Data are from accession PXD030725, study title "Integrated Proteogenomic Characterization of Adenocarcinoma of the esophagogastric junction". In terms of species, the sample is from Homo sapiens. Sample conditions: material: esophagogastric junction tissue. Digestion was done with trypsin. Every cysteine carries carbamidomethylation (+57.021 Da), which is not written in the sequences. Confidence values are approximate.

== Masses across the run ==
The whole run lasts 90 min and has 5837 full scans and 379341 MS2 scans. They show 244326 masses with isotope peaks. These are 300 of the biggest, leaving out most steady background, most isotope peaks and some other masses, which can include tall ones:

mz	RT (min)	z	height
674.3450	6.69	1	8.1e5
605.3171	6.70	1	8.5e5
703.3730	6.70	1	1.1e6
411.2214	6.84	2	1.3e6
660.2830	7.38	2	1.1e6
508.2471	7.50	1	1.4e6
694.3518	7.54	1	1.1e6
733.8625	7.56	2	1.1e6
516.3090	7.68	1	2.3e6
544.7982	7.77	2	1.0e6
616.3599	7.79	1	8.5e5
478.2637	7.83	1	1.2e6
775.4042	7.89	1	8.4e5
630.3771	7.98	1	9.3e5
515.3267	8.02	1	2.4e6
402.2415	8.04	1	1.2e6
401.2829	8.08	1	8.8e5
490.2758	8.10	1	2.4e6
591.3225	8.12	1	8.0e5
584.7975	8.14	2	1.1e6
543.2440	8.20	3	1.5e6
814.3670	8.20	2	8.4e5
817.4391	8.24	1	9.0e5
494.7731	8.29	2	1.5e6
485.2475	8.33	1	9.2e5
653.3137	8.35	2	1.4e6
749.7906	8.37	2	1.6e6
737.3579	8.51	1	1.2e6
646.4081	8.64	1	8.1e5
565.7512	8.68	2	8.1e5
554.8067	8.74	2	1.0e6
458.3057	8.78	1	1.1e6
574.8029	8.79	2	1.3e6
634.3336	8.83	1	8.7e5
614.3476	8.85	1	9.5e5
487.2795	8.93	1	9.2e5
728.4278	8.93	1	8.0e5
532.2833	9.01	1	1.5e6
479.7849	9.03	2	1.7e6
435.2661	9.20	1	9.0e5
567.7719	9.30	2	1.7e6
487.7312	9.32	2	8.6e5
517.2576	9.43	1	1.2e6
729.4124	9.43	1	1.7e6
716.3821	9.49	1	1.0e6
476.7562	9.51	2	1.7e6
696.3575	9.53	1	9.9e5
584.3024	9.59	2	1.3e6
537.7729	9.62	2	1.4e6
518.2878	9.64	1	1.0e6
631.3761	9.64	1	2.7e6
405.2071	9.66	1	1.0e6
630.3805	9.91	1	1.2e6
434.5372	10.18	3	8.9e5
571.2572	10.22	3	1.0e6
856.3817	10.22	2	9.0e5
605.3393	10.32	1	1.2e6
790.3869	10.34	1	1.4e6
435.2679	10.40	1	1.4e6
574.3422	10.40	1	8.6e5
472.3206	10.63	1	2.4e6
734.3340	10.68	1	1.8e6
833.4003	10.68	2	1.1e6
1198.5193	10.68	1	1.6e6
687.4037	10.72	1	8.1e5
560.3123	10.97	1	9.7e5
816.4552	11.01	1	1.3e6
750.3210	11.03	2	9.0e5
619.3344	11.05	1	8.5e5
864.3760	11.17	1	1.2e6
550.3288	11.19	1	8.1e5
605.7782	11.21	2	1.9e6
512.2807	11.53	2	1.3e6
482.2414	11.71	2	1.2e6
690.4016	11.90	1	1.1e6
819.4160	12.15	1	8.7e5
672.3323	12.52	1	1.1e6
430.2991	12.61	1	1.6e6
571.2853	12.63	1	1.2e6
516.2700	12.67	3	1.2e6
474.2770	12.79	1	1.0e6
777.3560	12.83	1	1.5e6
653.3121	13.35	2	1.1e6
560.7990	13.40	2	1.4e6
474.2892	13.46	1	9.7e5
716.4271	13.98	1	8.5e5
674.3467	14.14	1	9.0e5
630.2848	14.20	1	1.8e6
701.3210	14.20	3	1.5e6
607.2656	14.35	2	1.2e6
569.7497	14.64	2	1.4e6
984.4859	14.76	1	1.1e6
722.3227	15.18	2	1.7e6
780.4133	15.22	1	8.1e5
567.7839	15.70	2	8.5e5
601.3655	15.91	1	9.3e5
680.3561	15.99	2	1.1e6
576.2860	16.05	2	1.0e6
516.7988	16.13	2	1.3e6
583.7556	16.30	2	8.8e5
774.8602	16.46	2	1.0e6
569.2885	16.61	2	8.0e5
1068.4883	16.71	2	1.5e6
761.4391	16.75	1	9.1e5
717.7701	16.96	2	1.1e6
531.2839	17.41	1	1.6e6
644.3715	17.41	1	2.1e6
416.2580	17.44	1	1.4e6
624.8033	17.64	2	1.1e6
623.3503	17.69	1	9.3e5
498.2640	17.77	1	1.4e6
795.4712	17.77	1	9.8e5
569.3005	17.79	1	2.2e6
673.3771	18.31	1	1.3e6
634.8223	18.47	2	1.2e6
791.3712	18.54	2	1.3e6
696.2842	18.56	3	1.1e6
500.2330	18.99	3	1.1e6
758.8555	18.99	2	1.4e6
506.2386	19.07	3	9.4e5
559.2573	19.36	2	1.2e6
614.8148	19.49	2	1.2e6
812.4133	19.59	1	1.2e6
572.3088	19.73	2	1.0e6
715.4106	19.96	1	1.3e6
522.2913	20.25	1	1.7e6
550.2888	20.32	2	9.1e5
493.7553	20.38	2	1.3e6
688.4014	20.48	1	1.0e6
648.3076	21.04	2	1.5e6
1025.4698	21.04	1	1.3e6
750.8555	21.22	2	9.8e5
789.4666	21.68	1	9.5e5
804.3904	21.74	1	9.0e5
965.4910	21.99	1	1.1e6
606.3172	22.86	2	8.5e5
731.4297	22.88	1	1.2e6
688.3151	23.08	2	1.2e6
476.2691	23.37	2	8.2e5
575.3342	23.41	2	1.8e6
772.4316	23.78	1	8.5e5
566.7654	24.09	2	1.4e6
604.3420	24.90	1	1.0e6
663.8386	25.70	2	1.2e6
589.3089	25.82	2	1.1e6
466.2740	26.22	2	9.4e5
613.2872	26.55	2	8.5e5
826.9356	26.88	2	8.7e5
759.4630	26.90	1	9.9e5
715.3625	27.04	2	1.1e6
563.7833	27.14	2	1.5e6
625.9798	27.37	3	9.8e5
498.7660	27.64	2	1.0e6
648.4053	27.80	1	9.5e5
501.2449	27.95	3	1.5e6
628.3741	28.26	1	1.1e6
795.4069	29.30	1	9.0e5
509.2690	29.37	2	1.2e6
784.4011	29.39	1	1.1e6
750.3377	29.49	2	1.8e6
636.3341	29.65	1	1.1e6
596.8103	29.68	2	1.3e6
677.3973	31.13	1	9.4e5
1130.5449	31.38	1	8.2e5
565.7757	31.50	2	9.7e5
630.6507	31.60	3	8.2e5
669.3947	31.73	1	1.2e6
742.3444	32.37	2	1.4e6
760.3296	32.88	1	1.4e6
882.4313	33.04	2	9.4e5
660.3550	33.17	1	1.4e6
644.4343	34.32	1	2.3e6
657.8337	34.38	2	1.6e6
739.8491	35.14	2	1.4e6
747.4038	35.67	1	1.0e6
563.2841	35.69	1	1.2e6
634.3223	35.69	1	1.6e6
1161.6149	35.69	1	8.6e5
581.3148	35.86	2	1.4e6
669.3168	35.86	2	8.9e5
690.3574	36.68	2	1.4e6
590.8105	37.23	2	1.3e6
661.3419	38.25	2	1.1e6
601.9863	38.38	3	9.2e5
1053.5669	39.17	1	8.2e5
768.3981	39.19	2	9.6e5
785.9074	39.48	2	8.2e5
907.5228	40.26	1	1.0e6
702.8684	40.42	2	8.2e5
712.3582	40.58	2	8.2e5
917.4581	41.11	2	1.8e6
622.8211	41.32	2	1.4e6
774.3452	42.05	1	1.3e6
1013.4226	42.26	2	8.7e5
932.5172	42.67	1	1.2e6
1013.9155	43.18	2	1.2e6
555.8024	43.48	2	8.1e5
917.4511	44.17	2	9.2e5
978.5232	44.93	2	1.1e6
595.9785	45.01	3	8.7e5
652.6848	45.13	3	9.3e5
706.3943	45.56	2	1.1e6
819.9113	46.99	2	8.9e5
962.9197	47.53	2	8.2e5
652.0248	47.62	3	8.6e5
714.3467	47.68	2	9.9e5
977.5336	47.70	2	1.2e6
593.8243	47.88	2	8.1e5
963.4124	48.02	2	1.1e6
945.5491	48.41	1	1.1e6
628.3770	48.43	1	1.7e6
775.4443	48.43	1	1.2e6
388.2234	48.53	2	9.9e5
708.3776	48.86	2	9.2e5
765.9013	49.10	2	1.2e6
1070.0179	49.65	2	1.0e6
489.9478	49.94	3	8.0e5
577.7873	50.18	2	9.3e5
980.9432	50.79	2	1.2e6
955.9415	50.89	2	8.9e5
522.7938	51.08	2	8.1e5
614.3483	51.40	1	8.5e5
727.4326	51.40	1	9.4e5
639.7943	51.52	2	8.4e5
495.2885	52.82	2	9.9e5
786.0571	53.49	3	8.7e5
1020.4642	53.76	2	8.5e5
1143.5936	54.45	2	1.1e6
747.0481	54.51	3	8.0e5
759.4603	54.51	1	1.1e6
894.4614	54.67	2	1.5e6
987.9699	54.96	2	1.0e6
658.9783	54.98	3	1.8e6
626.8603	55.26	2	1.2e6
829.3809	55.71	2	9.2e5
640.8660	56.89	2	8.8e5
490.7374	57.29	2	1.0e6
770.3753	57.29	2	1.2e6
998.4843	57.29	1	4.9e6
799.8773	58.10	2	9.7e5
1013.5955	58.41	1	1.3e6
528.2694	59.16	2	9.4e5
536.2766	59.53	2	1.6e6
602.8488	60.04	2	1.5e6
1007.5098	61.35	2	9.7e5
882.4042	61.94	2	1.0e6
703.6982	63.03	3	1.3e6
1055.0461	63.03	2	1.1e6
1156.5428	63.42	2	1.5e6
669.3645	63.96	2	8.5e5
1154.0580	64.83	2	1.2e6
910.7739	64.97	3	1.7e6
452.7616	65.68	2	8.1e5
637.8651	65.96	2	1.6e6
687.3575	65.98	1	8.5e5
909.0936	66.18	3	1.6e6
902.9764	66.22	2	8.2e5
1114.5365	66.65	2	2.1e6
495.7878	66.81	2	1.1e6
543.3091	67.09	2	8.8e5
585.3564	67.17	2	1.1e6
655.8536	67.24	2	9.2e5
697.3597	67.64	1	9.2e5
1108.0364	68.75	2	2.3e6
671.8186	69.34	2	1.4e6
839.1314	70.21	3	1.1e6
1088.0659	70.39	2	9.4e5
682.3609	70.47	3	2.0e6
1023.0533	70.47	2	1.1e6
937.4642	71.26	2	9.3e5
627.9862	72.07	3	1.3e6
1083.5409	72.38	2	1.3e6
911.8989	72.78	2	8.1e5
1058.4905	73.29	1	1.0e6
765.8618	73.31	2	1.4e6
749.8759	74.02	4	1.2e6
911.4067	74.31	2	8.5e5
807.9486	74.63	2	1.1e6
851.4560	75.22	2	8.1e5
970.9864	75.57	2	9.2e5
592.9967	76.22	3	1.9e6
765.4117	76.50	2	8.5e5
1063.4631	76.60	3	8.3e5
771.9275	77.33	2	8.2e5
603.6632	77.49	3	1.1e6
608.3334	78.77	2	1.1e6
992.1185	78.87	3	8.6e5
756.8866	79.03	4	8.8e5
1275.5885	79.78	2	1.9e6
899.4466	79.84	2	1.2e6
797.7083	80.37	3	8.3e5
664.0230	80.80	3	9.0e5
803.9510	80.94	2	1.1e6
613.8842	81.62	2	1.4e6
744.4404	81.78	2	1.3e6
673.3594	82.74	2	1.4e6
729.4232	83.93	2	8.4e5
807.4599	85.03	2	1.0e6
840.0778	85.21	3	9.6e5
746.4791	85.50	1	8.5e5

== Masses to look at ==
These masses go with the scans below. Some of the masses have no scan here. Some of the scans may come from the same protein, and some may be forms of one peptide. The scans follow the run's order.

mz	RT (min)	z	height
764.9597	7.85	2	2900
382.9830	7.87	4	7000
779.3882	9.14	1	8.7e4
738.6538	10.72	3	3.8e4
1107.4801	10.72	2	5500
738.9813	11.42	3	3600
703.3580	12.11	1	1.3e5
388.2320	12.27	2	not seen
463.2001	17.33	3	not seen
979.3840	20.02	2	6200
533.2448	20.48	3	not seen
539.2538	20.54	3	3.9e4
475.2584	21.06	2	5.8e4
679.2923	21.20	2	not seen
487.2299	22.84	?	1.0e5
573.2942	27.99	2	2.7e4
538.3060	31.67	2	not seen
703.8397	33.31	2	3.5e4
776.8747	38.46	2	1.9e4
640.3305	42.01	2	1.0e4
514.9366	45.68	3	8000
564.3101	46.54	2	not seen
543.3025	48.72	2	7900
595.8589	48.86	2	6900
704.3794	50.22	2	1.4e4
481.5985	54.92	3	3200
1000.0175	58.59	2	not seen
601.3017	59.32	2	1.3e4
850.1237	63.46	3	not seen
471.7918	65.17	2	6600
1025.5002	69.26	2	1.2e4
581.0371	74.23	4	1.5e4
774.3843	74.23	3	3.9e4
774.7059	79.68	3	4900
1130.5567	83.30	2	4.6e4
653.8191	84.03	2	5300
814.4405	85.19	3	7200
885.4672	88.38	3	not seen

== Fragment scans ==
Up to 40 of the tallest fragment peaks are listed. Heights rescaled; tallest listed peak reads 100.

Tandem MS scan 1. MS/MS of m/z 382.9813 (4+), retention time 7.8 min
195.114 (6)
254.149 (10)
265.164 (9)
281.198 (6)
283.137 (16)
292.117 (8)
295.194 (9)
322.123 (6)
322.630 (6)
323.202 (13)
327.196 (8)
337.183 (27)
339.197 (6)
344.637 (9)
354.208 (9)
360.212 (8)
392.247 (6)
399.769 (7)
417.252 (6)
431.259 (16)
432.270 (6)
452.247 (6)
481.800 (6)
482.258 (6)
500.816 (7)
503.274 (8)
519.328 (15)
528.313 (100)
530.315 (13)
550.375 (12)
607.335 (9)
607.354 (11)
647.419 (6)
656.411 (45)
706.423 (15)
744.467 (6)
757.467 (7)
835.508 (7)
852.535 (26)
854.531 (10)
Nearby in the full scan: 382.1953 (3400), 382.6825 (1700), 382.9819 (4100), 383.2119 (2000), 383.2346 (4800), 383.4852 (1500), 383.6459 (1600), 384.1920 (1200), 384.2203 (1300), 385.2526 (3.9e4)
Possible peptides:
1. (ac)-SKPPPKPVKPGQVK: highly likely, 90%
Ion assignments: 528.313 -> y5; 656.411 -> y6; 337.183 -> b3-H2O; 852.535 -> y8; 431.259 -> y4; 283.137 -> internal PGQ; 519.328 -> internal PPKPV; 607.354 -> internal PVKPGQ; 835.508 -> y8-NH3; 647.419 -> internal PPKPVK; 452.247 -> b4; 339.197 -> b6++; 392.247 -> y11+++

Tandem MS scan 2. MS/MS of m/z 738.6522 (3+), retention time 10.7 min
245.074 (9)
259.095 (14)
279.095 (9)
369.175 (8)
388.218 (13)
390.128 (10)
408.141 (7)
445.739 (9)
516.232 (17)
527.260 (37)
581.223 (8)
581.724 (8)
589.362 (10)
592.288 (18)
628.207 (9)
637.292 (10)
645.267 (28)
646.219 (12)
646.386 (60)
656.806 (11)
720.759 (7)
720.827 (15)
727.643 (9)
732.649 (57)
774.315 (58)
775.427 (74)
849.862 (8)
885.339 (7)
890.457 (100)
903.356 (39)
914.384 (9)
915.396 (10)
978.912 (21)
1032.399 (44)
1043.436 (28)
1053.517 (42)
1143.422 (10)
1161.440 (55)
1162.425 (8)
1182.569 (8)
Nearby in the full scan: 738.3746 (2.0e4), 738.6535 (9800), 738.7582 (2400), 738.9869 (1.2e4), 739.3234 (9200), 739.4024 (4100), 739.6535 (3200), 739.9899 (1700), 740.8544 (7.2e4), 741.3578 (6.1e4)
Possible peptides:
1. KEEEEEEEEYDEGSNLKK: almost certain, 99%
Ion assignments: 890.457 -> y8; 775.427 -> y7; 646.386 -> y6; 774.315 -> b6; 732.649 -> precursor-H2O+++; 1161.440 -> b9; 1032.399 -> b8; 1053.517 -> y9; 903.356 -> b7; 527.260 -> y9++; 1043.436 -> y17++; 645.267 -> b5; 978.912 -> y16++; 516.232 -> b4; 720.827 -> y12++; 388.218 -> y7++; 1143.422 -> b9-H2O; 589.362 -> y5; 390.128 -> internal EYD-H2O; 245.074 -> internal DE; 279.095 -> internal YD; 914.384 -> y15++; 1182.569 -> y10; 581.724 -> b9++ iso1; 849.862 -> y14++; 369.175 -> b3-H2O; 581.223 -> b9++; 885.339 -> b7-H2O; 408.141 -> internal EYD

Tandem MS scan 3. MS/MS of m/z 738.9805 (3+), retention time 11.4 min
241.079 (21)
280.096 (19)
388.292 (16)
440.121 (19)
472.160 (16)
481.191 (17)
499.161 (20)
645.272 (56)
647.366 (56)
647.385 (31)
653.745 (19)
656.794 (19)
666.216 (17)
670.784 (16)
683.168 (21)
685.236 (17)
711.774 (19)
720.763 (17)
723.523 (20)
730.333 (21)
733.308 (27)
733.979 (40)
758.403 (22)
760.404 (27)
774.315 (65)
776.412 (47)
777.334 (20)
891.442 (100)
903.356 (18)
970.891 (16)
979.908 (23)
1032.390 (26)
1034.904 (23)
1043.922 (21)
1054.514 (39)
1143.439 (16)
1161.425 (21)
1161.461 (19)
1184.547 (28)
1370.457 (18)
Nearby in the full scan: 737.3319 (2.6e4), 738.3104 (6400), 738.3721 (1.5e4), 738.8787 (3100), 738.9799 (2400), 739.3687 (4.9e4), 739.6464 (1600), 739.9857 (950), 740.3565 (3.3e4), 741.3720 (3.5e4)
Relative to scan 2, the neutral mass is about 0.98 Da heavier. The peaks in common include scan 2's b5, b6, b7, b8 and b9. Moved by the same mass, divided by the ion's charge: that scan's y6 to 647.366, y7 to 776.412, y8 to 891.442, y9 to 1054.514, y17++ to 1043.922.
Possible peptides:
1. KEEEEEEEEYDEGSN(deam)LKK: highly likely, 95%
Ion assignments: 891.442 -> y8; 774.315 -> b6; 647.366 -> y6; 645.272 -> b5; 776.412 -> y7; 1054.514 -> y9; 733.308 -> precursor-NH3+++; 1032.390 -> b8; 1034.904 -> b17++; 758.403 -> y7-H2O; 1043.922 -> y17++; 1161.425 -> b9; 777.334 -> y13-NH3++; 653.745 -> b10-H2O++; 656.794 -> y11++; 903.356 -> b7; 1143.439 -> b9-H2O; 970.891 -> b16++; 388.292 -> y3

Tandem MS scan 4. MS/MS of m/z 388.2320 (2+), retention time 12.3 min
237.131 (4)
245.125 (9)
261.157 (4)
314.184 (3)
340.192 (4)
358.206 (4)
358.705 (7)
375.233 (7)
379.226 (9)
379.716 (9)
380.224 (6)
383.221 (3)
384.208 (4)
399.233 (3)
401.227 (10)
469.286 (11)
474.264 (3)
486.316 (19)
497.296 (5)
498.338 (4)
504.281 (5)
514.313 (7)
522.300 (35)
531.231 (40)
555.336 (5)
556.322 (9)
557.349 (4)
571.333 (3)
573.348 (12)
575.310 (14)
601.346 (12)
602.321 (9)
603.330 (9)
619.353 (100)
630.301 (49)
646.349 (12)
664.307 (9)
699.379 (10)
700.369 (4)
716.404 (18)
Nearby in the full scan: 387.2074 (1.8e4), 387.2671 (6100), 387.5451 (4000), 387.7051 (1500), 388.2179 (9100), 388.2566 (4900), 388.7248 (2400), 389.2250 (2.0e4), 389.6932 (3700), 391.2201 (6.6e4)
Possible peptides: no peptide assigned

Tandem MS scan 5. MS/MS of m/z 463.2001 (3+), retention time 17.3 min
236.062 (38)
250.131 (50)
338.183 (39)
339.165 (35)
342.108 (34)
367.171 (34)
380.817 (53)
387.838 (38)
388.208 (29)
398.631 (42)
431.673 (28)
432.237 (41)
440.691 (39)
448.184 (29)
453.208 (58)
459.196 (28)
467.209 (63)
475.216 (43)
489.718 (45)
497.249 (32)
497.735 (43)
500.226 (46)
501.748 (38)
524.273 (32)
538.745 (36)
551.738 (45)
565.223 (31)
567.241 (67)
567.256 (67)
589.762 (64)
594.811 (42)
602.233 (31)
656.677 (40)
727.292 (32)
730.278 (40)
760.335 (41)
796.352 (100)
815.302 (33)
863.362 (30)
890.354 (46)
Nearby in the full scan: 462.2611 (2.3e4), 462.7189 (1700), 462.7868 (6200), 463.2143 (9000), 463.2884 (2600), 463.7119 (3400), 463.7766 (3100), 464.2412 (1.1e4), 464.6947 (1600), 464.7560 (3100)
Possible peptides:
1. TQHLSNDHICY: about even, 50%
2. something else: about even, 50%
Ion assignments: 796.352 -> b7; 467.209 -> b8++; 890.354 -> y7-H2O; 367.171 -> b3; 342.108 -> y2

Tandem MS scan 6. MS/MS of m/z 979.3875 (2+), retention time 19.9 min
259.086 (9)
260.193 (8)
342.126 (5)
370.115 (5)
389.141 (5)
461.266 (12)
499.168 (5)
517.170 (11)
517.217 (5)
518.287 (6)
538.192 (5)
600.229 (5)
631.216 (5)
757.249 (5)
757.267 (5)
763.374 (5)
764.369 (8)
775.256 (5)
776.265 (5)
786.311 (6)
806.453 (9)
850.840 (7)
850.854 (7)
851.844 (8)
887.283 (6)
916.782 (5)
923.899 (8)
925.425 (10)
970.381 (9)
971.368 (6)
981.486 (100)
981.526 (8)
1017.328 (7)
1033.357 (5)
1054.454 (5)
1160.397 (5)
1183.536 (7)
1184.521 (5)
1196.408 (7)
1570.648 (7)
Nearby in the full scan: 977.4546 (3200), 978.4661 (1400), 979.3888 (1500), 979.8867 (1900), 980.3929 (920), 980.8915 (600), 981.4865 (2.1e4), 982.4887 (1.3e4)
Possible peptides:
1. EEEEEEEEYDEGSNLK: almost certain, 99%
Ion assignments: 461.266 -> y4; 517.170 -> b4; 925.425 -> y8; 259.086 -> b2; 970.381 -> precursor-H2O++; 260.193 -> y2; 1196.408 -> b9; 1570.648 -> y13; 518.287 -> y5; 370.115 -> b3-H2O; 499.168 -> b4-H2O; 1054.454 -> y9; 1033.357 -> b8; 775.256 -> b6; 757.249 -> b6-H2O

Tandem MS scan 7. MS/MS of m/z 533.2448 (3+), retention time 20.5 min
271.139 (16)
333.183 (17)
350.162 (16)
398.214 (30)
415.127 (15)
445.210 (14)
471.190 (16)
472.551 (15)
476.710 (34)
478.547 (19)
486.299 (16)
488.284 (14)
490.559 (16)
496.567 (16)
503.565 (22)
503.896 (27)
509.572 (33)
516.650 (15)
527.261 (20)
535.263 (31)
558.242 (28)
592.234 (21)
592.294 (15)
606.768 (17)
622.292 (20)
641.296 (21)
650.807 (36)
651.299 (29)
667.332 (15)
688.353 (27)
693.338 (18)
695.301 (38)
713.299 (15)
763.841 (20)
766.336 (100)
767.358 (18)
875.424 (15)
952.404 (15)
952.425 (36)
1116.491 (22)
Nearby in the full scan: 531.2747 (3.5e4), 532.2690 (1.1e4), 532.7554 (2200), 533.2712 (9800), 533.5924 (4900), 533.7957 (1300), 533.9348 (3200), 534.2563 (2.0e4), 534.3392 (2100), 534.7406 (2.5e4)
Possible peptides:
1. AGST(-h2o)ALYWACHGGHK: about even, 40%
2. AGS(-h2o)TALYWACHGGHK: less likely, 30%
3. something else: less likely, 30%
Same sequence; the site is what is uncertain.
Ion assignments for the leading candidate: 766.336 -> y7; 695.301 -> y6; 952.425 -> y8; 476.710 -> y8++; 535.263 -> y5; 398.214 -> y4; 558.242 -> y9++; 763.841 -> y14++; 490.559 -> y13+++

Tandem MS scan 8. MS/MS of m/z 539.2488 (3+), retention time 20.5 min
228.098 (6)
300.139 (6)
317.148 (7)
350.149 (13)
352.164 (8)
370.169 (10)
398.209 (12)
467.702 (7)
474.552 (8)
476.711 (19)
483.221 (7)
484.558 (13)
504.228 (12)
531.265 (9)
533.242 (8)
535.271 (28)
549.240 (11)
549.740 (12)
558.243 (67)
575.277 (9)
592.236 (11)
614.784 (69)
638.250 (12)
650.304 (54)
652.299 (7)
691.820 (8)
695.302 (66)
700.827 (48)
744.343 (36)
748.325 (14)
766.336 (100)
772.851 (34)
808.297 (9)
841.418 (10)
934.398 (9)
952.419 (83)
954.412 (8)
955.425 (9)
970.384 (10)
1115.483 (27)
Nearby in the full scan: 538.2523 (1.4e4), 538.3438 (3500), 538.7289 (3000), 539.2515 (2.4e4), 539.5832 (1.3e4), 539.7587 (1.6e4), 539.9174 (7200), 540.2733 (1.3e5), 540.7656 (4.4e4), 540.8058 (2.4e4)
Possible peptides:
1. AGSTALYWACHGGHK: almost certain, 99%
Ion assignments: 766.336 -> y7; 952.419 -> y8; 614.784 -> y10++; 558.243 -> y9++; 695.302 -> y6; 650.304 -> y11++; 700.827 -> y12++; 744.343 -> y13++; 772.851 -> y14++; 535.271 -> y5; 1115.483 -> y9; 476.711 -> y8++; 350.149 -> internal YW; 398.209 -> y4; 370.169 -> b5-H2O; 533.242 -> precursor-H2O+++; 691.820 -> y12-H2O++; 317.148 -> b4

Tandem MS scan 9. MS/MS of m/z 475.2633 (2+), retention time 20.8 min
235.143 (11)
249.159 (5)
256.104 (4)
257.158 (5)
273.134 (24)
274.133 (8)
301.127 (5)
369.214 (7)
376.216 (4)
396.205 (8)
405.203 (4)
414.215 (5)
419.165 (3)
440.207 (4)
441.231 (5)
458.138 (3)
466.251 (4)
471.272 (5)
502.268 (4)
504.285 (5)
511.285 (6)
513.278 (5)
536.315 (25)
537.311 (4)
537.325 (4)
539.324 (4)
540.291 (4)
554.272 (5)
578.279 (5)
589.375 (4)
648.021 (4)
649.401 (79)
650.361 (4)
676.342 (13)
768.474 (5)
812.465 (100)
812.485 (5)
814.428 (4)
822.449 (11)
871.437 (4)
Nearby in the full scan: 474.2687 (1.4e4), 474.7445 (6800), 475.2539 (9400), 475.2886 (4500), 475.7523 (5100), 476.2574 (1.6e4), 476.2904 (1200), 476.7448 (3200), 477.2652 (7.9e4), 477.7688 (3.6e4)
Possible peptides:
1. HYIYVVR: almost certain, 99%
Ion assignments: 812.465 -> y6; 649.401 -> y5; 536.315 -> y4; 273.134 -> a2; 676.342 -> b5; 396.205 -> b3-H2O; 301.127 -> b2; 257.158 -> y2-NH3; 414.215 -> b3

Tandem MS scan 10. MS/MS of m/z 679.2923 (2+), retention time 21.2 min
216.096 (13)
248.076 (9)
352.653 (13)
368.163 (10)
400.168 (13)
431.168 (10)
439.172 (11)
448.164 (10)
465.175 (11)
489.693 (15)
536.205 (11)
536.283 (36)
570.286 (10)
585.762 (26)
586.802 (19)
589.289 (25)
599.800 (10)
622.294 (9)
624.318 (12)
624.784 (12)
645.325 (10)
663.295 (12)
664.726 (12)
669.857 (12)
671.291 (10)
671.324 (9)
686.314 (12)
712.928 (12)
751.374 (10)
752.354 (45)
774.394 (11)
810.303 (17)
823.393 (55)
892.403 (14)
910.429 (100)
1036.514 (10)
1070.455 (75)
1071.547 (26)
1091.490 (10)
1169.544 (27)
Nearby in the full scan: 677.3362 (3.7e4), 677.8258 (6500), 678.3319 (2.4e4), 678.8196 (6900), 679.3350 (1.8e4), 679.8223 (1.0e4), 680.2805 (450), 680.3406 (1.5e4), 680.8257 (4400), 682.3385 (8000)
Possible peptides:
1. GMVCSAYDNVNK: almost certain, 99%
Ion assignments: 910.429 -> y8; 1070.455 -> y9; 823.393 -> y7; 752.354 -> y6; 1169.544 -> y10; 589.289 -> y5; 892.403 -> y8-H2O; 368.163 -> y6-NH3++; 448.164 -> b4

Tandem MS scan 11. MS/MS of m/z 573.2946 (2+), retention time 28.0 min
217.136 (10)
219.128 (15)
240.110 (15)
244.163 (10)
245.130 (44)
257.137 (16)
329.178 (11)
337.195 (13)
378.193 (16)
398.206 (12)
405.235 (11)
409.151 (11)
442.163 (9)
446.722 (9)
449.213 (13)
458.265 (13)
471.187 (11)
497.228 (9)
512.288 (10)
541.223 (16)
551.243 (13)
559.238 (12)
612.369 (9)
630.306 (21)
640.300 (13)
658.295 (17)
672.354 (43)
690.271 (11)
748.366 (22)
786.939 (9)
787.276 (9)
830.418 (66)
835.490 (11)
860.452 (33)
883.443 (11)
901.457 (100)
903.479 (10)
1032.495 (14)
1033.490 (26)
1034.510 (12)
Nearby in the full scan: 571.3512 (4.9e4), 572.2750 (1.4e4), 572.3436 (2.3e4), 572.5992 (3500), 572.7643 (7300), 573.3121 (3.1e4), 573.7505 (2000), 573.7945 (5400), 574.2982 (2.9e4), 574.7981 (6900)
Possible peptides:
1. IMAGTVDDVPK: almost certain, 99%
Ion assignments: 901.457 -> y9; 830.418 -> y8; 245.130 -> b2; 672.354 -> y6; 378.193 -> y7-H2O++; 1032.495 -> y10; 883.443 -> y9-H2O; 329.178 -> internal AGTV; 217.136 -> a2; 244.163 -> y2

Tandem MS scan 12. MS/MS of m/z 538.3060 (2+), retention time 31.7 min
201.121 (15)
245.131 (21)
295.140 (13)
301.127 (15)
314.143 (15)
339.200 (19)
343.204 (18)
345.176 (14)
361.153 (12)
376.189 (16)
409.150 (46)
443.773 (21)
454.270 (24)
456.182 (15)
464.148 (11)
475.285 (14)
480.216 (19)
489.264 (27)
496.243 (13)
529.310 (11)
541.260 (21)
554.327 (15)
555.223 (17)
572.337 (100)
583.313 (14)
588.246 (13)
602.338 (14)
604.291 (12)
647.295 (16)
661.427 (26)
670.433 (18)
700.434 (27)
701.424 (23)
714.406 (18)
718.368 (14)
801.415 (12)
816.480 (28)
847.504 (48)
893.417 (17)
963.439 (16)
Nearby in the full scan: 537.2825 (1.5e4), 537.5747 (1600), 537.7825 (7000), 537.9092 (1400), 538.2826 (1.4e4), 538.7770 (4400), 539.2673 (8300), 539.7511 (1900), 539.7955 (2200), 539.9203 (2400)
Possible peptides:
1. DLFKPIQSK: almost certain, 99%
Ion assignments: 572.337 -> y5; 847.504 -> y7; 700.434 -> y6; 339.200 -> internal PIQ; 714.406 -> b6; 376.189 -> b3; 201.121 -> a2; 554.327 -> y5-H2O; 345.176 -> y3-NH3; 475.285 -> y4; 583.313 -> b5-H2O; 529.310 -> precursor-H2O++

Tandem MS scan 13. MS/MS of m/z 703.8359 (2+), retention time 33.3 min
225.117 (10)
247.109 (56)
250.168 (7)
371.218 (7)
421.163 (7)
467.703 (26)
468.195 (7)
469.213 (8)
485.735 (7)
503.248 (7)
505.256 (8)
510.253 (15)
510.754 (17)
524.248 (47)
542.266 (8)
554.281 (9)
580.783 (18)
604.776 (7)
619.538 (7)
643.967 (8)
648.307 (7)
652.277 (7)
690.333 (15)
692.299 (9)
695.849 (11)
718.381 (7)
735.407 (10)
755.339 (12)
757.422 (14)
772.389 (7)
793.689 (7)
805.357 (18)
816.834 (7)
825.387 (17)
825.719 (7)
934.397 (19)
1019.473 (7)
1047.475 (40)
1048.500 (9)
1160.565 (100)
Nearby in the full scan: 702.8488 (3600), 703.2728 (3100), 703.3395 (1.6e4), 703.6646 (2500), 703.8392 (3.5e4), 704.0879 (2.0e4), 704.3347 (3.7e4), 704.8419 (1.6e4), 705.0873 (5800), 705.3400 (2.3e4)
Possible peptides:
1. VGHSTAHDEIIPM: more likely than not, 75%
2. something else: less likely, 25%
Ion assignments: 1160.565 -> b11; 247.109 -> y2; 524.248 -> b10++; 1047.475 -> b10; 467.703 -> b9++; 934.397 -> b9; 805.357 -> b8; 580.783 -> b11++; 690.333 -> b7

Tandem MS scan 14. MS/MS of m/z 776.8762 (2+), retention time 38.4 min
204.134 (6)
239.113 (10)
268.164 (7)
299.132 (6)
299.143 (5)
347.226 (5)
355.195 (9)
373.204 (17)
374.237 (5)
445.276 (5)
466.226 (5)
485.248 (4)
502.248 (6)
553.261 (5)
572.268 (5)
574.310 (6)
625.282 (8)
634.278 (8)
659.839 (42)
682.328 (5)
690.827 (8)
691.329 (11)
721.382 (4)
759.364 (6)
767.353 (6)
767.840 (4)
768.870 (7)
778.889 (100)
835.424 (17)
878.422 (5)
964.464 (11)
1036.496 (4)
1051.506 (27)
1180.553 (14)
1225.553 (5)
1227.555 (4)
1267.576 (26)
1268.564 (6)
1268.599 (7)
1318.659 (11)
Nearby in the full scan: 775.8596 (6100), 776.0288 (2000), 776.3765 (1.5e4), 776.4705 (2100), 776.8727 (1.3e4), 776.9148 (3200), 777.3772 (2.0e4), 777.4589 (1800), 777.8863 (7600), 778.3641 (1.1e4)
Possible peptides:
1. ATLSESENFEAAVGK: almost certain, 99%
Ion assignments: 1051.506 -> y10; 1267.576 -> y12; 835.424 -> y8; 373.204 -> b4; 1180.553 -> y11; 691.329 -> y13++ iso1; 964.464 -> y9; 355.195 -> b4-H2O; 625.282 -> y12-H2O++; 690.827 -> y13++; 634.278 -> y12++; 268.164 -> b3-H2O; 502.248 -> b5; 574.310 -> y6; 204.134 -> y2; 445.276 -> y5; 682.328 -> y13-NH3++; 374.237 -> y4; 721.382 -> y7

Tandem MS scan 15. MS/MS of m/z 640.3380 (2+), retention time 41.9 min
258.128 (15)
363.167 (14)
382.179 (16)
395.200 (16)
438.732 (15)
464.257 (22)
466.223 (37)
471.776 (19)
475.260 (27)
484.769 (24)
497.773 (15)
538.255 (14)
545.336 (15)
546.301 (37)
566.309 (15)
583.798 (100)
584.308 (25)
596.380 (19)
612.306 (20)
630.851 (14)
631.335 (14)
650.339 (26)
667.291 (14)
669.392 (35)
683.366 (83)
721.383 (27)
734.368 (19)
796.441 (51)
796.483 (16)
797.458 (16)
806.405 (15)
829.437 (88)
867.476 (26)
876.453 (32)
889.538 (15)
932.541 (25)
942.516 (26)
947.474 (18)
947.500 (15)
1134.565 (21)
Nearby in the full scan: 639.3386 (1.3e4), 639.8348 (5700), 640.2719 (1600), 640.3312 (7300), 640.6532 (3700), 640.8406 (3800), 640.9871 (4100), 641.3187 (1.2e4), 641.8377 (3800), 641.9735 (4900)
Possible peptides: unassigned

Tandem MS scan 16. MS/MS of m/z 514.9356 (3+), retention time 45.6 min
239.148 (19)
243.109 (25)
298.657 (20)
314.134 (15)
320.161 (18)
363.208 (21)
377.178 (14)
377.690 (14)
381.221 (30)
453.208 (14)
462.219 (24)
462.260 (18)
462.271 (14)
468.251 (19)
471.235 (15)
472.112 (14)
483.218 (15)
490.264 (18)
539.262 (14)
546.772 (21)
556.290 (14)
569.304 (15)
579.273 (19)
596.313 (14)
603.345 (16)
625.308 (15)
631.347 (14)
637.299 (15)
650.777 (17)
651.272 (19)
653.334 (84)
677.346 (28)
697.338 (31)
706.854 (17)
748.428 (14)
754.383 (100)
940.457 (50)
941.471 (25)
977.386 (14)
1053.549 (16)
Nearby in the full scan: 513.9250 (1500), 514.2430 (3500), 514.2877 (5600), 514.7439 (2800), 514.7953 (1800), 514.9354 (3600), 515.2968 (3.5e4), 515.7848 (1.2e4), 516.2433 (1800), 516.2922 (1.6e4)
Possible peptides:
1. IGYVGLWTGQSPHK: almost certain, 99%
Ion assignments: 754.383 -> y7; 653.334 -> y6; 940.457 -> y8; 381.221 -> y3; 462.219 -> y8-NH3++; 546.772 -> y10-H2O++; 298.657 -> y5++; 468.251 -> y4; 579.273 -> y5-NH3; 320.161 -> internal GYV; 490.264 -> b5; 706.854 -> y13-NH3++; 1053.549 -> y9; 603.345 -> b6; 377.178 -> internal GYVG; 462.271 -> a5; 596.313 -> y5; 377.690 -> y7++

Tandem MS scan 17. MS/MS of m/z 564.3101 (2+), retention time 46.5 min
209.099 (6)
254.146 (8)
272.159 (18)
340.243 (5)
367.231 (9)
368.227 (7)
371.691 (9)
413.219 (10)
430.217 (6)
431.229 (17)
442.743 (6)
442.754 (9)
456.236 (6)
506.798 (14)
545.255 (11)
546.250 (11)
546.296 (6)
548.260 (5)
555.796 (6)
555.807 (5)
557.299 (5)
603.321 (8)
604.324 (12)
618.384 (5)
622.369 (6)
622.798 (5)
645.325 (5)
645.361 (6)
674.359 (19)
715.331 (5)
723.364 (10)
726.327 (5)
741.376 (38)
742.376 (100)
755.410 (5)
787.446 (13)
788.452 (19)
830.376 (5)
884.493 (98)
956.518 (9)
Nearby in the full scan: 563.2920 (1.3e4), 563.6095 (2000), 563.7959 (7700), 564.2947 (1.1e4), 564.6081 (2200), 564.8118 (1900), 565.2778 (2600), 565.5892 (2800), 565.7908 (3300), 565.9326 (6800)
Possible peptides:
1. DKPLAEWLR: almost certain, 99%
Ion assignments: 884.493 -> y7; 674.359 -> y5; 506.798 -> y8++; 787.446 -> y6; 442.754 -> y7++; 254.146 -> b5-H2O++; 603.321 -> y4; 555.796 -> precursor-NH3++

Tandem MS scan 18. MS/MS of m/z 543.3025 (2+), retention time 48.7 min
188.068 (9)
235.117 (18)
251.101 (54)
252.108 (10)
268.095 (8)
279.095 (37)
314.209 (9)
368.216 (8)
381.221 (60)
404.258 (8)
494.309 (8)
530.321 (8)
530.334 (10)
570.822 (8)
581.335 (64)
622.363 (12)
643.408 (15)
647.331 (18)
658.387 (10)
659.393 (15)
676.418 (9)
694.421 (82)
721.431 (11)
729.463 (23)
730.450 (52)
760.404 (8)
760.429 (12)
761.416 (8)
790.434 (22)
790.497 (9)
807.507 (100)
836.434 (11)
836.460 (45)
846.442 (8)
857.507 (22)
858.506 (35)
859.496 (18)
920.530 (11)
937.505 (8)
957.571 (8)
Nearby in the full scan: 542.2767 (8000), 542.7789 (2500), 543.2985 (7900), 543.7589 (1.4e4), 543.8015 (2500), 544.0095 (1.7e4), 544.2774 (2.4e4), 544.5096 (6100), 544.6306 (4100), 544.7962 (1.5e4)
Possible peptides:
1. N(deam)YLLSLPHK: highly likely, 95%
Ion assignments: 807.507 -> y7; 694.421 -> y6; 581.335 -> y5; 381.221 -> y3; 251.101 -> a2; 279.095 -> b2; 235.117 -> internal PH; 790.497 -> y7-NH3; 676.418 -> y6-H2O; 404.258 -> y7++; 494.309 -> y4

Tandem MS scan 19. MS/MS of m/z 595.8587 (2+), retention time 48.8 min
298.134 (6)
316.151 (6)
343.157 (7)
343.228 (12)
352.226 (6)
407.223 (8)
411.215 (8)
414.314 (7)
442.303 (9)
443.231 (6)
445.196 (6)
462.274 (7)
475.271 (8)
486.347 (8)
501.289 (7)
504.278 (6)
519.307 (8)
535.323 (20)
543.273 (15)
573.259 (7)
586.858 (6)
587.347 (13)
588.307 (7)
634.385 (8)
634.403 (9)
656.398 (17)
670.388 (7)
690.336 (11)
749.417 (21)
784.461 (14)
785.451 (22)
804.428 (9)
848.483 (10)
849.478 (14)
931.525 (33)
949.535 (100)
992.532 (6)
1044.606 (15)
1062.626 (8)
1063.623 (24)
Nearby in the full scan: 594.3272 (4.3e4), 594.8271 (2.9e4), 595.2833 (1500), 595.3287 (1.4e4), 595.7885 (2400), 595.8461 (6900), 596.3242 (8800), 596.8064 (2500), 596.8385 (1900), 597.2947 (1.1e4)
Possible peptides:
1. KLTVDVQFLK: almost certain, 99%
Ion assignments: 949.535 -> y8; 931.525 -> b8; 749.417 -> y6; 535.323 -> y4; 656.398 -> b6; 1044.606 -> b9; 784.461 -> b7; 587.347 -> precursor-NH3++; 848.483 -> y7; 442.303 -> b4; 634.385 -> y5; 475.271 -> y8++; 1062.626 -> y9; 586.858 -> precursor-H2O++; 316.151 -> internal TVD

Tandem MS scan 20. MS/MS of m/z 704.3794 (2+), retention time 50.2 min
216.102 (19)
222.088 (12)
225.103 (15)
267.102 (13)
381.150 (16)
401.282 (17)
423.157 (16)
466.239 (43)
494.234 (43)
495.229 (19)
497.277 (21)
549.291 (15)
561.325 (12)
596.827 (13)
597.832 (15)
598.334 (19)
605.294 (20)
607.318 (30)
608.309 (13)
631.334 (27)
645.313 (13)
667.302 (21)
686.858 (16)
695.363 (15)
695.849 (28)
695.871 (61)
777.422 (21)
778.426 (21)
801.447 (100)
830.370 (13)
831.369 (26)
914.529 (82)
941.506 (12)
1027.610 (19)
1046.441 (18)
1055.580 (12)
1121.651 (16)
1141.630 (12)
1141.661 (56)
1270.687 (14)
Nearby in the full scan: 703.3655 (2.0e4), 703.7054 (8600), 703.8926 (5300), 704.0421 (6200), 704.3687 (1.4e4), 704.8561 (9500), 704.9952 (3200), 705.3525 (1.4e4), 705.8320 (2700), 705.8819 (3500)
Possible peptides:
1. HENIIGIN(deam)DIIR: highly likely, 90%
Ion assignments: 801.447 -> y7; 914.529 -> y8; 695.871 -> precursor-NH3++; 1141.661 -> y10; 494.234 -> b4; 466.239 -> a4; 607.318 -> b5; 631.334 -> y5; 778.426 -> b7 iso1; 777.422 -> b7; 1027.610 -> y9; 495.229 -> b9-H2O++; 401.282 -> y3; 381.150 -> b3; 1270.687 -> y11

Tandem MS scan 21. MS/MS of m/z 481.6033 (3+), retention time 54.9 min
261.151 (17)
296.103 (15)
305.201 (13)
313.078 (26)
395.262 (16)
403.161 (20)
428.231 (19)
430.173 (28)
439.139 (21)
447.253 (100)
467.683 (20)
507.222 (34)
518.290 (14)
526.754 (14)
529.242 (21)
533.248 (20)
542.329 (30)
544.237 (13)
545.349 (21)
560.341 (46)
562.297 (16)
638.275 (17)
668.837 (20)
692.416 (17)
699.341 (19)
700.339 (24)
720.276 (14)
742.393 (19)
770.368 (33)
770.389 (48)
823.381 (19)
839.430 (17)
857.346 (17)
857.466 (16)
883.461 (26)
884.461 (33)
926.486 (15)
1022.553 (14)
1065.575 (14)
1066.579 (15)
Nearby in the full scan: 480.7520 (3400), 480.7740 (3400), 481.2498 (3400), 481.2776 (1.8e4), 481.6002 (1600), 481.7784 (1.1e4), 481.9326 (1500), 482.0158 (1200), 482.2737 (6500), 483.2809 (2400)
Possible peptides:
1. YEHVLGALLSVGGK: almost certain, 99%
Ion assignments: 447.253 -> y5; 770.389 -> b7; 560.341 -> y6; 542.329 -> y6-H2O; 430.173 -> b3; 883.461 -> b8; 529.242 -> b4; 699.341 -> b6; 261.151 -> y3; 1066.579 -> b10-H2O iso1; 1065.575 -> b10-H2O

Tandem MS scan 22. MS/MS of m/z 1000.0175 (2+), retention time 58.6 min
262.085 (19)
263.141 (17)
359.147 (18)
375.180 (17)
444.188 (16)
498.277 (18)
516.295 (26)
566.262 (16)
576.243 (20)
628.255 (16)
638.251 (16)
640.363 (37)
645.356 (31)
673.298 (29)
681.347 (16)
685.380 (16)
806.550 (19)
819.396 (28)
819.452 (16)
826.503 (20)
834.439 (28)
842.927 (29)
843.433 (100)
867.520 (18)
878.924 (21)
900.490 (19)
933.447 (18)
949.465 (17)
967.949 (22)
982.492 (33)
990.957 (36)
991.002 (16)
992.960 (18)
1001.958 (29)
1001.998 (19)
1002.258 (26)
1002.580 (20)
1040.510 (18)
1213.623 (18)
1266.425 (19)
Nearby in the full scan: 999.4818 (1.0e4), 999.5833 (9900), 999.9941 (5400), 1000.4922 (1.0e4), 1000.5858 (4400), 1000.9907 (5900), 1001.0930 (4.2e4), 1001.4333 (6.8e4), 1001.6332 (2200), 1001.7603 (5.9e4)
Possible peptides:
1. SNLPCTPVLVVATQTDQR: about even, 60%
2. DLVRVCENIPIVLCGNK: less likely, 10%
3. something else: less likely, 30%
More than one peptide fits the precursor and some of the fragments.
Ion assignments for the leading candidate: 982.492 -> b9; 842.927 -> y15++; 673.298 -> b6; 834.439 -> y15-NH3++; 819.396 -> y7; 991.002 -> precursor-H2O++

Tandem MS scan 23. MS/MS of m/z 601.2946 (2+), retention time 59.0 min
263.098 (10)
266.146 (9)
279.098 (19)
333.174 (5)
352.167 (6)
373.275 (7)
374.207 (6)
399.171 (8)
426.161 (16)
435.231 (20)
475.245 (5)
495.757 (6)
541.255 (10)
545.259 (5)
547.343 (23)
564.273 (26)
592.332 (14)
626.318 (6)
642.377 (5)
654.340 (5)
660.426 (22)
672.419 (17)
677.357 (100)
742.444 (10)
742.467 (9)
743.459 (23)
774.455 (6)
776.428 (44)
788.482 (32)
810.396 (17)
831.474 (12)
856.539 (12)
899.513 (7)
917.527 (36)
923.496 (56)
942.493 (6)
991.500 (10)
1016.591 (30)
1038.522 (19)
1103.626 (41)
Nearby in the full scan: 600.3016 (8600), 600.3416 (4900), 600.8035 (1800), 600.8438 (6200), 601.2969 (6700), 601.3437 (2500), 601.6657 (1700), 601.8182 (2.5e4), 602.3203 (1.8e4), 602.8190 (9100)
Possible peptides:
1. YDFVLEYPR: almost certain, 99%
Ion assignments: 677.357 -> y5; 923.496 -> y7; 776.428 -> y6; 564.273 -> y4; 435.231 -> y3; 1038.522 -> y8; 279.098 -> b2; 426.161 -> b3

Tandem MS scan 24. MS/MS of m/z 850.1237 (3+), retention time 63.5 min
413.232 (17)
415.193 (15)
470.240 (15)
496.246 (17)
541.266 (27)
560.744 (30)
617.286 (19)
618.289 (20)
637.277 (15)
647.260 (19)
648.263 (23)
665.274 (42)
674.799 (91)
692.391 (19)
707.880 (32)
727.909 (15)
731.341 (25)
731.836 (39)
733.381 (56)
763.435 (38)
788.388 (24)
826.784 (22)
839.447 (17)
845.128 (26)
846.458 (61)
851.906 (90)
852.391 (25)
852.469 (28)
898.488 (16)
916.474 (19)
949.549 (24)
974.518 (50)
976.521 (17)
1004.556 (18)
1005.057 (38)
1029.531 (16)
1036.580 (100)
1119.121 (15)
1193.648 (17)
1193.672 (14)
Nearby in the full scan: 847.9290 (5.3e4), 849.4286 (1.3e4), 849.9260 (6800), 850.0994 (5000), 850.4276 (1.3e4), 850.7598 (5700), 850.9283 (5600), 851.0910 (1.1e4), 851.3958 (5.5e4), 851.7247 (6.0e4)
Possible peptides:
1. AGGQQVTLTTHAPFGLGAHFTVPLK: about even, 60%
2. something else: about even, 40%
Ion assignments: 1005.057 -> y19++ iso1; 541.266 -> b6; 692.391 -> y13++; 1004.556 -> y19++; 727.909 -> y14++

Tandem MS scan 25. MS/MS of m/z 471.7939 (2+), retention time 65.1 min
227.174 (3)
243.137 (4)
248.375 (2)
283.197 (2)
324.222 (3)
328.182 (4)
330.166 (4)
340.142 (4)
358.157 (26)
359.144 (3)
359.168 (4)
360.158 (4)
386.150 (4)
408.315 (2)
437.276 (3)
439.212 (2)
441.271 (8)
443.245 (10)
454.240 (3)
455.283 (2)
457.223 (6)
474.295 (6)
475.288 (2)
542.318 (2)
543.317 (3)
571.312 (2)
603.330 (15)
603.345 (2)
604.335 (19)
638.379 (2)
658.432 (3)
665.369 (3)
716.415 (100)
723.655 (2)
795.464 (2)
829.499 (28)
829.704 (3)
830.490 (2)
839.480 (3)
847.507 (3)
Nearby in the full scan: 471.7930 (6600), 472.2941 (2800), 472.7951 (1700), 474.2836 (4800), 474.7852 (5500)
Possible peptides:
1. LLLEDLVK: more likely than not, 80%
2. something else: less likely, 20%
Ion assignments: 716.415 -> y6; 829.499 -> y7; 358.157 -> internal LED; 603.330 -> y5; 328.182 -> internal DLV; 227.174 -> b2

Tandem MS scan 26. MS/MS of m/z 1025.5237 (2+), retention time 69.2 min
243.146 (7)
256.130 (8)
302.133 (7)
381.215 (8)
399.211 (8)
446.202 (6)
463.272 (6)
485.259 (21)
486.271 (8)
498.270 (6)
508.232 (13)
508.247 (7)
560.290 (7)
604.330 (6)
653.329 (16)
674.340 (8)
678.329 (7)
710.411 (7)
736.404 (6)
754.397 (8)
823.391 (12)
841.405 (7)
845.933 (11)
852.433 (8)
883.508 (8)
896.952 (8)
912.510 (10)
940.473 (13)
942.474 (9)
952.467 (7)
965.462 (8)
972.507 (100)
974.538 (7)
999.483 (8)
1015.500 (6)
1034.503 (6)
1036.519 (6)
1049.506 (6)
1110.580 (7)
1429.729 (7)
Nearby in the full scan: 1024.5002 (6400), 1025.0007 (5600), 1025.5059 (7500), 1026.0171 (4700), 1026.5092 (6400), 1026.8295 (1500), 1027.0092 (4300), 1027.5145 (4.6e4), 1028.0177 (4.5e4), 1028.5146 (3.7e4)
Relative to scan 16, the neutral mass is about 507.25 Da heavier. Recurring here: scan 16's y6 and y7. Shifted by that mass: scan 16's b6 to 1110.580 (b11 here).
Possible peptides:
1. TGTTFIGYVGLWTGQSPHK: highly likely, 90%
Ion assignments: 653.329 -> y6; 940.473 -> b9; 823.391 -> b8-H2O; 754.397 -> y7; 952.467 -> b18++; 841.405 -> b8; 1110.580 -> b11; 678.329 -> y12-NH3++; 508.247 -> b5; 1429.729 -> y13; 1036.519 -> y9-NH3

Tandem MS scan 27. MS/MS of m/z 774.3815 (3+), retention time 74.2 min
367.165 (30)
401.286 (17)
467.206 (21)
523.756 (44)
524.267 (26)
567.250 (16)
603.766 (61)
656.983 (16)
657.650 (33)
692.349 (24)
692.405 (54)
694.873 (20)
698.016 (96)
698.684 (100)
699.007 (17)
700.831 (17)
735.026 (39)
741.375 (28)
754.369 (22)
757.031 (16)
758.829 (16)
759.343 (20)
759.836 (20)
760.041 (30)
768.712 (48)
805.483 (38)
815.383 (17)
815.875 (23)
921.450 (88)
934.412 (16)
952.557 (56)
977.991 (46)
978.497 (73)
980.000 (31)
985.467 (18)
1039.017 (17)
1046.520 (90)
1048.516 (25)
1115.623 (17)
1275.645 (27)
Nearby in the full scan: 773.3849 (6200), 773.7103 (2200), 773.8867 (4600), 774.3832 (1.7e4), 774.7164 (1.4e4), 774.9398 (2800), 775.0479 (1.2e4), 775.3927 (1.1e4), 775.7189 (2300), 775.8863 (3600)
Possible peptides:
1. TQHLSNDHICYFLYQILR: almost certain, 99%
Ion assignments: 698.016 -> y16+++; 1046.520 -> b9; 921.450 -> y14++; 978.497 -> y15++ iso1; 603.766 -> b10++; 952.557 -> y7; 692.405 -> y5; 768.712 -> precursor-NH3+++; 977.991 -> y15++; 523.756 -> b9++; 805.483 -> y6; 367.165 -> b3; 1275.645 -> y9; 467.206 -> b8++; 694.873 -> y10++; 815.383 -> b13++; 401.286 -> y3; 1115.623 -> y8; 758.829 -> b12++

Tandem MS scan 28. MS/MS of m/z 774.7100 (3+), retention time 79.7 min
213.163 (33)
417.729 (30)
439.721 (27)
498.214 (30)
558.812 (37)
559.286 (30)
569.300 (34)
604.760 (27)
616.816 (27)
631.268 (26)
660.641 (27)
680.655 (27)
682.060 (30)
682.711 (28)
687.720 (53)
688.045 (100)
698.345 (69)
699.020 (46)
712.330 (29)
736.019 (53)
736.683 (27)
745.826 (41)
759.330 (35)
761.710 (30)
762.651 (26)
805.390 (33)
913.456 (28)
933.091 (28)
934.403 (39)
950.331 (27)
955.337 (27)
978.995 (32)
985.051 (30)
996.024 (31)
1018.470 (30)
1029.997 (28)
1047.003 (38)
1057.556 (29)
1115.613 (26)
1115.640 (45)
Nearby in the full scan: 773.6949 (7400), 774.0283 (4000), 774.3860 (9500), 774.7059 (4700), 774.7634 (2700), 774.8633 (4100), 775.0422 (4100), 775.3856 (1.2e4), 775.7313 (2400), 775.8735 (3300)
Possible peptides:
1. TQHLSN(deam)DHICYFLYQILR: less likely, 25%
2. something else: more likely than not, 75%
Ion assignments: 698.345 -> y16+++; 934.403 -> b8; 1047.003 -> y16++; 759.330 -> b12++; 1115.613 -> y8

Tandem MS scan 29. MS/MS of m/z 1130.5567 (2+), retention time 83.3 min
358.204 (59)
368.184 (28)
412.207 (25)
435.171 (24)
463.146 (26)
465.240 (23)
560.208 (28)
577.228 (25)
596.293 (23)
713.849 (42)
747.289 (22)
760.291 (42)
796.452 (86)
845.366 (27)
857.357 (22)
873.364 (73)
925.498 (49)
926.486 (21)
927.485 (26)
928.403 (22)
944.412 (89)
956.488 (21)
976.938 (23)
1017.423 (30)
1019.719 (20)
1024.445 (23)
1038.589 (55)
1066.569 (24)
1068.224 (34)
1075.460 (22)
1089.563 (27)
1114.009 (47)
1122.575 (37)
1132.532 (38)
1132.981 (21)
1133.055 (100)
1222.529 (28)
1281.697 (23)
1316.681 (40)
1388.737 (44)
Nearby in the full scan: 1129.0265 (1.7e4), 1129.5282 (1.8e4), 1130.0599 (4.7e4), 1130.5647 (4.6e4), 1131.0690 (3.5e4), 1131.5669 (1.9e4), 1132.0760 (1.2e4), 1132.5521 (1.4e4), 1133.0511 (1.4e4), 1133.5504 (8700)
Possible peptides:
1. CTSNPAEIAMFLEPLDLPNK: almost certain, 99%
Ion assignments: 944.412 -> b9; 796.452 -> y7; 873.364 -> b8; 358.204 -> y3; 1038.589 -> y9; 925.498 -> y8; 760.291 -> b7; 1316.681 -> y11; 560.208 -> b5; 1222.529 -> b11; 1075.460 -> b10; 956.488 -> y17++

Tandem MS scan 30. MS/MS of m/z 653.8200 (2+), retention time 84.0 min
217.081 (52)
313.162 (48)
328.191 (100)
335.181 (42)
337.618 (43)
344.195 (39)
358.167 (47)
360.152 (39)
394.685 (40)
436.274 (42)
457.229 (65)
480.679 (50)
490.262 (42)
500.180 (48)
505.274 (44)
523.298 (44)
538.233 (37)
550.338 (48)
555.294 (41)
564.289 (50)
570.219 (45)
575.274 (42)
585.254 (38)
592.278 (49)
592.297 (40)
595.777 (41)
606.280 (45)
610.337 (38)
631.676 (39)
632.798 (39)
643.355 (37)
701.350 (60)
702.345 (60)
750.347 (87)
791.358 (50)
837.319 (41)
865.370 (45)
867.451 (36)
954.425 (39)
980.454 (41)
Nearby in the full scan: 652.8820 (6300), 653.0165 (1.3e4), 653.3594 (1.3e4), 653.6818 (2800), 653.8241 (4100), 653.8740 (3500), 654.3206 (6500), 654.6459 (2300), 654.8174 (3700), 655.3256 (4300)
Possible peptides:
1. DIVEMLFTQPN: less likely, 30%
2. something else: more likely than not, 70%
Ion assignments: 328.191 -> b3; 457.229 -> b4; 701.350 -> b6; 702.345 -> y6-NH3; 358.167 -> y3; 606.280 -> y5; 490.262 -> internal LFTQ

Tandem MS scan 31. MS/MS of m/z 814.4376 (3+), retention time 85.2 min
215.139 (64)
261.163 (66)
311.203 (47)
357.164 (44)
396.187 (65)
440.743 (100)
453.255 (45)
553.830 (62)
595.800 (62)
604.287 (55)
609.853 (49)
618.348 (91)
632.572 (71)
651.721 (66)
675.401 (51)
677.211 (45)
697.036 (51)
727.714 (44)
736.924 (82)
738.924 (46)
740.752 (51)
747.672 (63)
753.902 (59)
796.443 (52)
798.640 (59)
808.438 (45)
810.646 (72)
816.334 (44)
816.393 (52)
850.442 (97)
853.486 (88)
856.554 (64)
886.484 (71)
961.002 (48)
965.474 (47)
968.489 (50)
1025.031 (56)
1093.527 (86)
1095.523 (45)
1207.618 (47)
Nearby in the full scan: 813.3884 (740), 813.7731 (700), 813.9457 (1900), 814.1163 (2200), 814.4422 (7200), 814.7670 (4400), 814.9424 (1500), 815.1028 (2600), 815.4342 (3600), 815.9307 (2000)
Possible peptides:
1. TLRDPSLPLLELQDIMTSVSGR: highly likely, 90%
Ion assignments: 440.743 -> b8++; 850.442 -> y8; 618.348 -> b11++; 1093.527 -> y10; 886.484 -> y16++; 215.139 -> b2; 553.830 -> b10++; 796.443 -> b14++; 965.474 -> y9; 738.924 -> b13++; 808.438 -> precursor-H2O+++

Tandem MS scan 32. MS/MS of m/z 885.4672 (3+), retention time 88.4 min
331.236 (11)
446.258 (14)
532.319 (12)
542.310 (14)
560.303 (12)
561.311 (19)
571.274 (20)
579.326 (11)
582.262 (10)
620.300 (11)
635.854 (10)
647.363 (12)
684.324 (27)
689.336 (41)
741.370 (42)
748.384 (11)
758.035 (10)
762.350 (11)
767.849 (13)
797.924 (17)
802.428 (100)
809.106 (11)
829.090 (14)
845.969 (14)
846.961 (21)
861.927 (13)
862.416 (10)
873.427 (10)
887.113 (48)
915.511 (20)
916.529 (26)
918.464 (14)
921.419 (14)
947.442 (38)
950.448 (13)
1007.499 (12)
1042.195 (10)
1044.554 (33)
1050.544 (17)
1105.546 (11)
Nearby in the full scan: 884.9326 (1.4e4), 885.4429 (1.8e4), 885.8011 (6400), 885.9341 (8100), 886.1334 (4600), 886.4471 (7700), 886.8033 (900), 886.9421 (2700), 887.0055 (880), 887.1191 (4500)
Possible peptides:
1. HIPVSWLIRATLSESENFEAAVGK: about even, 40%
2. something else: about even, 60%
Ion assignments: 741.370 -> y14++; 947.442 -> y9-NH3; 845.969 -> b15++; 1105.546 -> b19++; 582.262 -> y11-NH3++

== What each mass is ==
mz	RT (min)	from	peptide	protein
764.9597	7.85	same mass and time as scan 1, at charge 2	(ac)-SKPPPKPVKPGQVK	OSTF1
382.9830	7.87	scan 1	(ac)-SKPPPKPVKPGQVK	OSTF1
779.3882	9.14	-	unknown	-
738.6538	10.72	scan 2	KEEEEEEEEYDEGSNLKK	MLEC
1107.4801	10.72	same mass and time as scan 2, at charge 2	KEEEEEEEEYDEGSNLKK	MLEC
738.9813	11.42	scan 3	KEEEEEEEEYDEGSN(deam)LKK	MLEC
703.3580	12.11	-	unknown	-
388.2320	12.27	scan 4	unknown	-
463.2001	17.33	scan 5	TQHLSNDHICY (only a guess)	MAPK1, if the peptide is right
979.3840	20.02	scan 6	EEEEEEEEYDEGSNLK	MLEC
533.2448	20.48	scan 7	AGST(-h2o)ALYWACHGGHK (only a guess)	OSTF1, if the peptide is right
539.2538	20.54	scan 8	AGSTALYWACHGGHK	OSTF1
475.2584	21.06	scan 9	HYIYVVR	PIK3C2A
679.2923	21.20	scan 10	GMVCSAYDNVNK	MAPK1
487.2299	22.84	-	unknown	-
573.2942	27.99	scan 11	IMAGTVDDVPK	MLEC
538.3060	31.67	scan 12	DLFKPIQSK	PIK3C2A
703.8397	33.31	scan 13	VGHSTAHDEIIPM (uncertain)	MLEC, if the peptide is right
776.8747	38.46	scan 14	ATLSESENFEAAVGK	NAAA
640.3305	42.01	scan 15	unknown	-
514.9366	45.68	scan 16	IGYVGLWTGQSPHK	NAAA
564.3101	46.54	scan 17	DKPLAEWLR	PIK3C2A
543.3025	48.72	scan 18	N(deam)YLLSLPHK	MAPK1
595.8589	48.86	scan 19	KLTVDVQFLK	NAAA
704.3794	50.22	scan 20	HENIIGIN(deam)DIIR	MAPK1
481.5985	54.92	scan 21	YEHVLGALLSVGGK	PIK3C2A
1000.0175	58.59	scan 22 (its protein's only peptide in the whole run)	SNLPCTPVLVVATQTDQR (uncertain)	RHOH, if the peptide is right (rests on one peptide)
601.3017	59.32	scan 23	YDFVLEYPR	UGT1A6
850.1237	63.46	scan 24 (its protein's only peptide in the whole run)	AGGQQVTLTTHAPFGLGAHFTVPLK (uncertain)	TMEM223, if the peptide is right (rests on one peptide)
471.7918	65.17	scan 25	LLLEDLVK (uncertain)	ACACA, if the peptide is right
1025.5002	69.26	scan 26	TGTTFIGYVGLWTGQSPHK	NAAA
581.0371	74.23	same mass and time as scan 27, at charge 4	TQHLSNDHICYFLYQILR	MAPK1
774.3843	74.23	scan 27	TQHLSNDHICYFLYQILR	MAPK1
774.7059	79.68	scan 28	TQHLSN(deam)DHICYFLYQILR (only a guess)	MAPK1, if the peptide is right
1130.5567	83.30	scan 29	CTSNPAEIAMFLEPLDLPNK	SENP8
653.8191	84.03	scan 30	DIVEMLFTQPN (only a guess)	OSTF1, if the peptide is right
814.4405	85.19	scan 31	TLRDPSLPLLELQDIMTSVSGR	ACACA
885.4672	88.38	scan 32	HIPVSWLIRATLSESENFEAAVGK (only a guess)	NAAA, if the peptide is right

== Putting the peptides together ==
- Scans 1 and 8: 2 peptides of Osteoclast-stimulating factor 1 (OSTF1, Q92882). These scans cover residues 2-15 and 105-119 of its 214 residues. Scans 7 and 30 may belong here too.
- Scans 2, 3, 6 and 11: 3 peptides of Malectin (MLEC, Q14165). These scans cover residues 210-220 and 230-247 of its 292 residues. Scan 13 may belong here too.
- Scans 9, 12, 17 and 21: 4 peptides of Phosphatidylinositol 4-phosphate 3-kinase C2 domain-containing subunit alpha (PIK3C2A, O00443). These scans cover residues 719-727, 1027-1040, 1208-1216 and 1441-1447 of its 1686 residues.
- Scans 10, 18, 20 and 27: 4 peptides of Mitogen-activated protein kinase 1 (MAPK1, P28482). These scans cover residues 37-48, 80-91, 118-135 and 262-270 of its 360 residues. Scans 5 and 28 may belong here too.
- Scans 14, 16, 19 and 26: 4 peptides of N-acylethanolamine-hydrolyzing acid amidase (NAAA, Q02083). These scans cover residues 154-163, 170-188 and 222-236 of its 359 residues. Scan 32 may belong here too.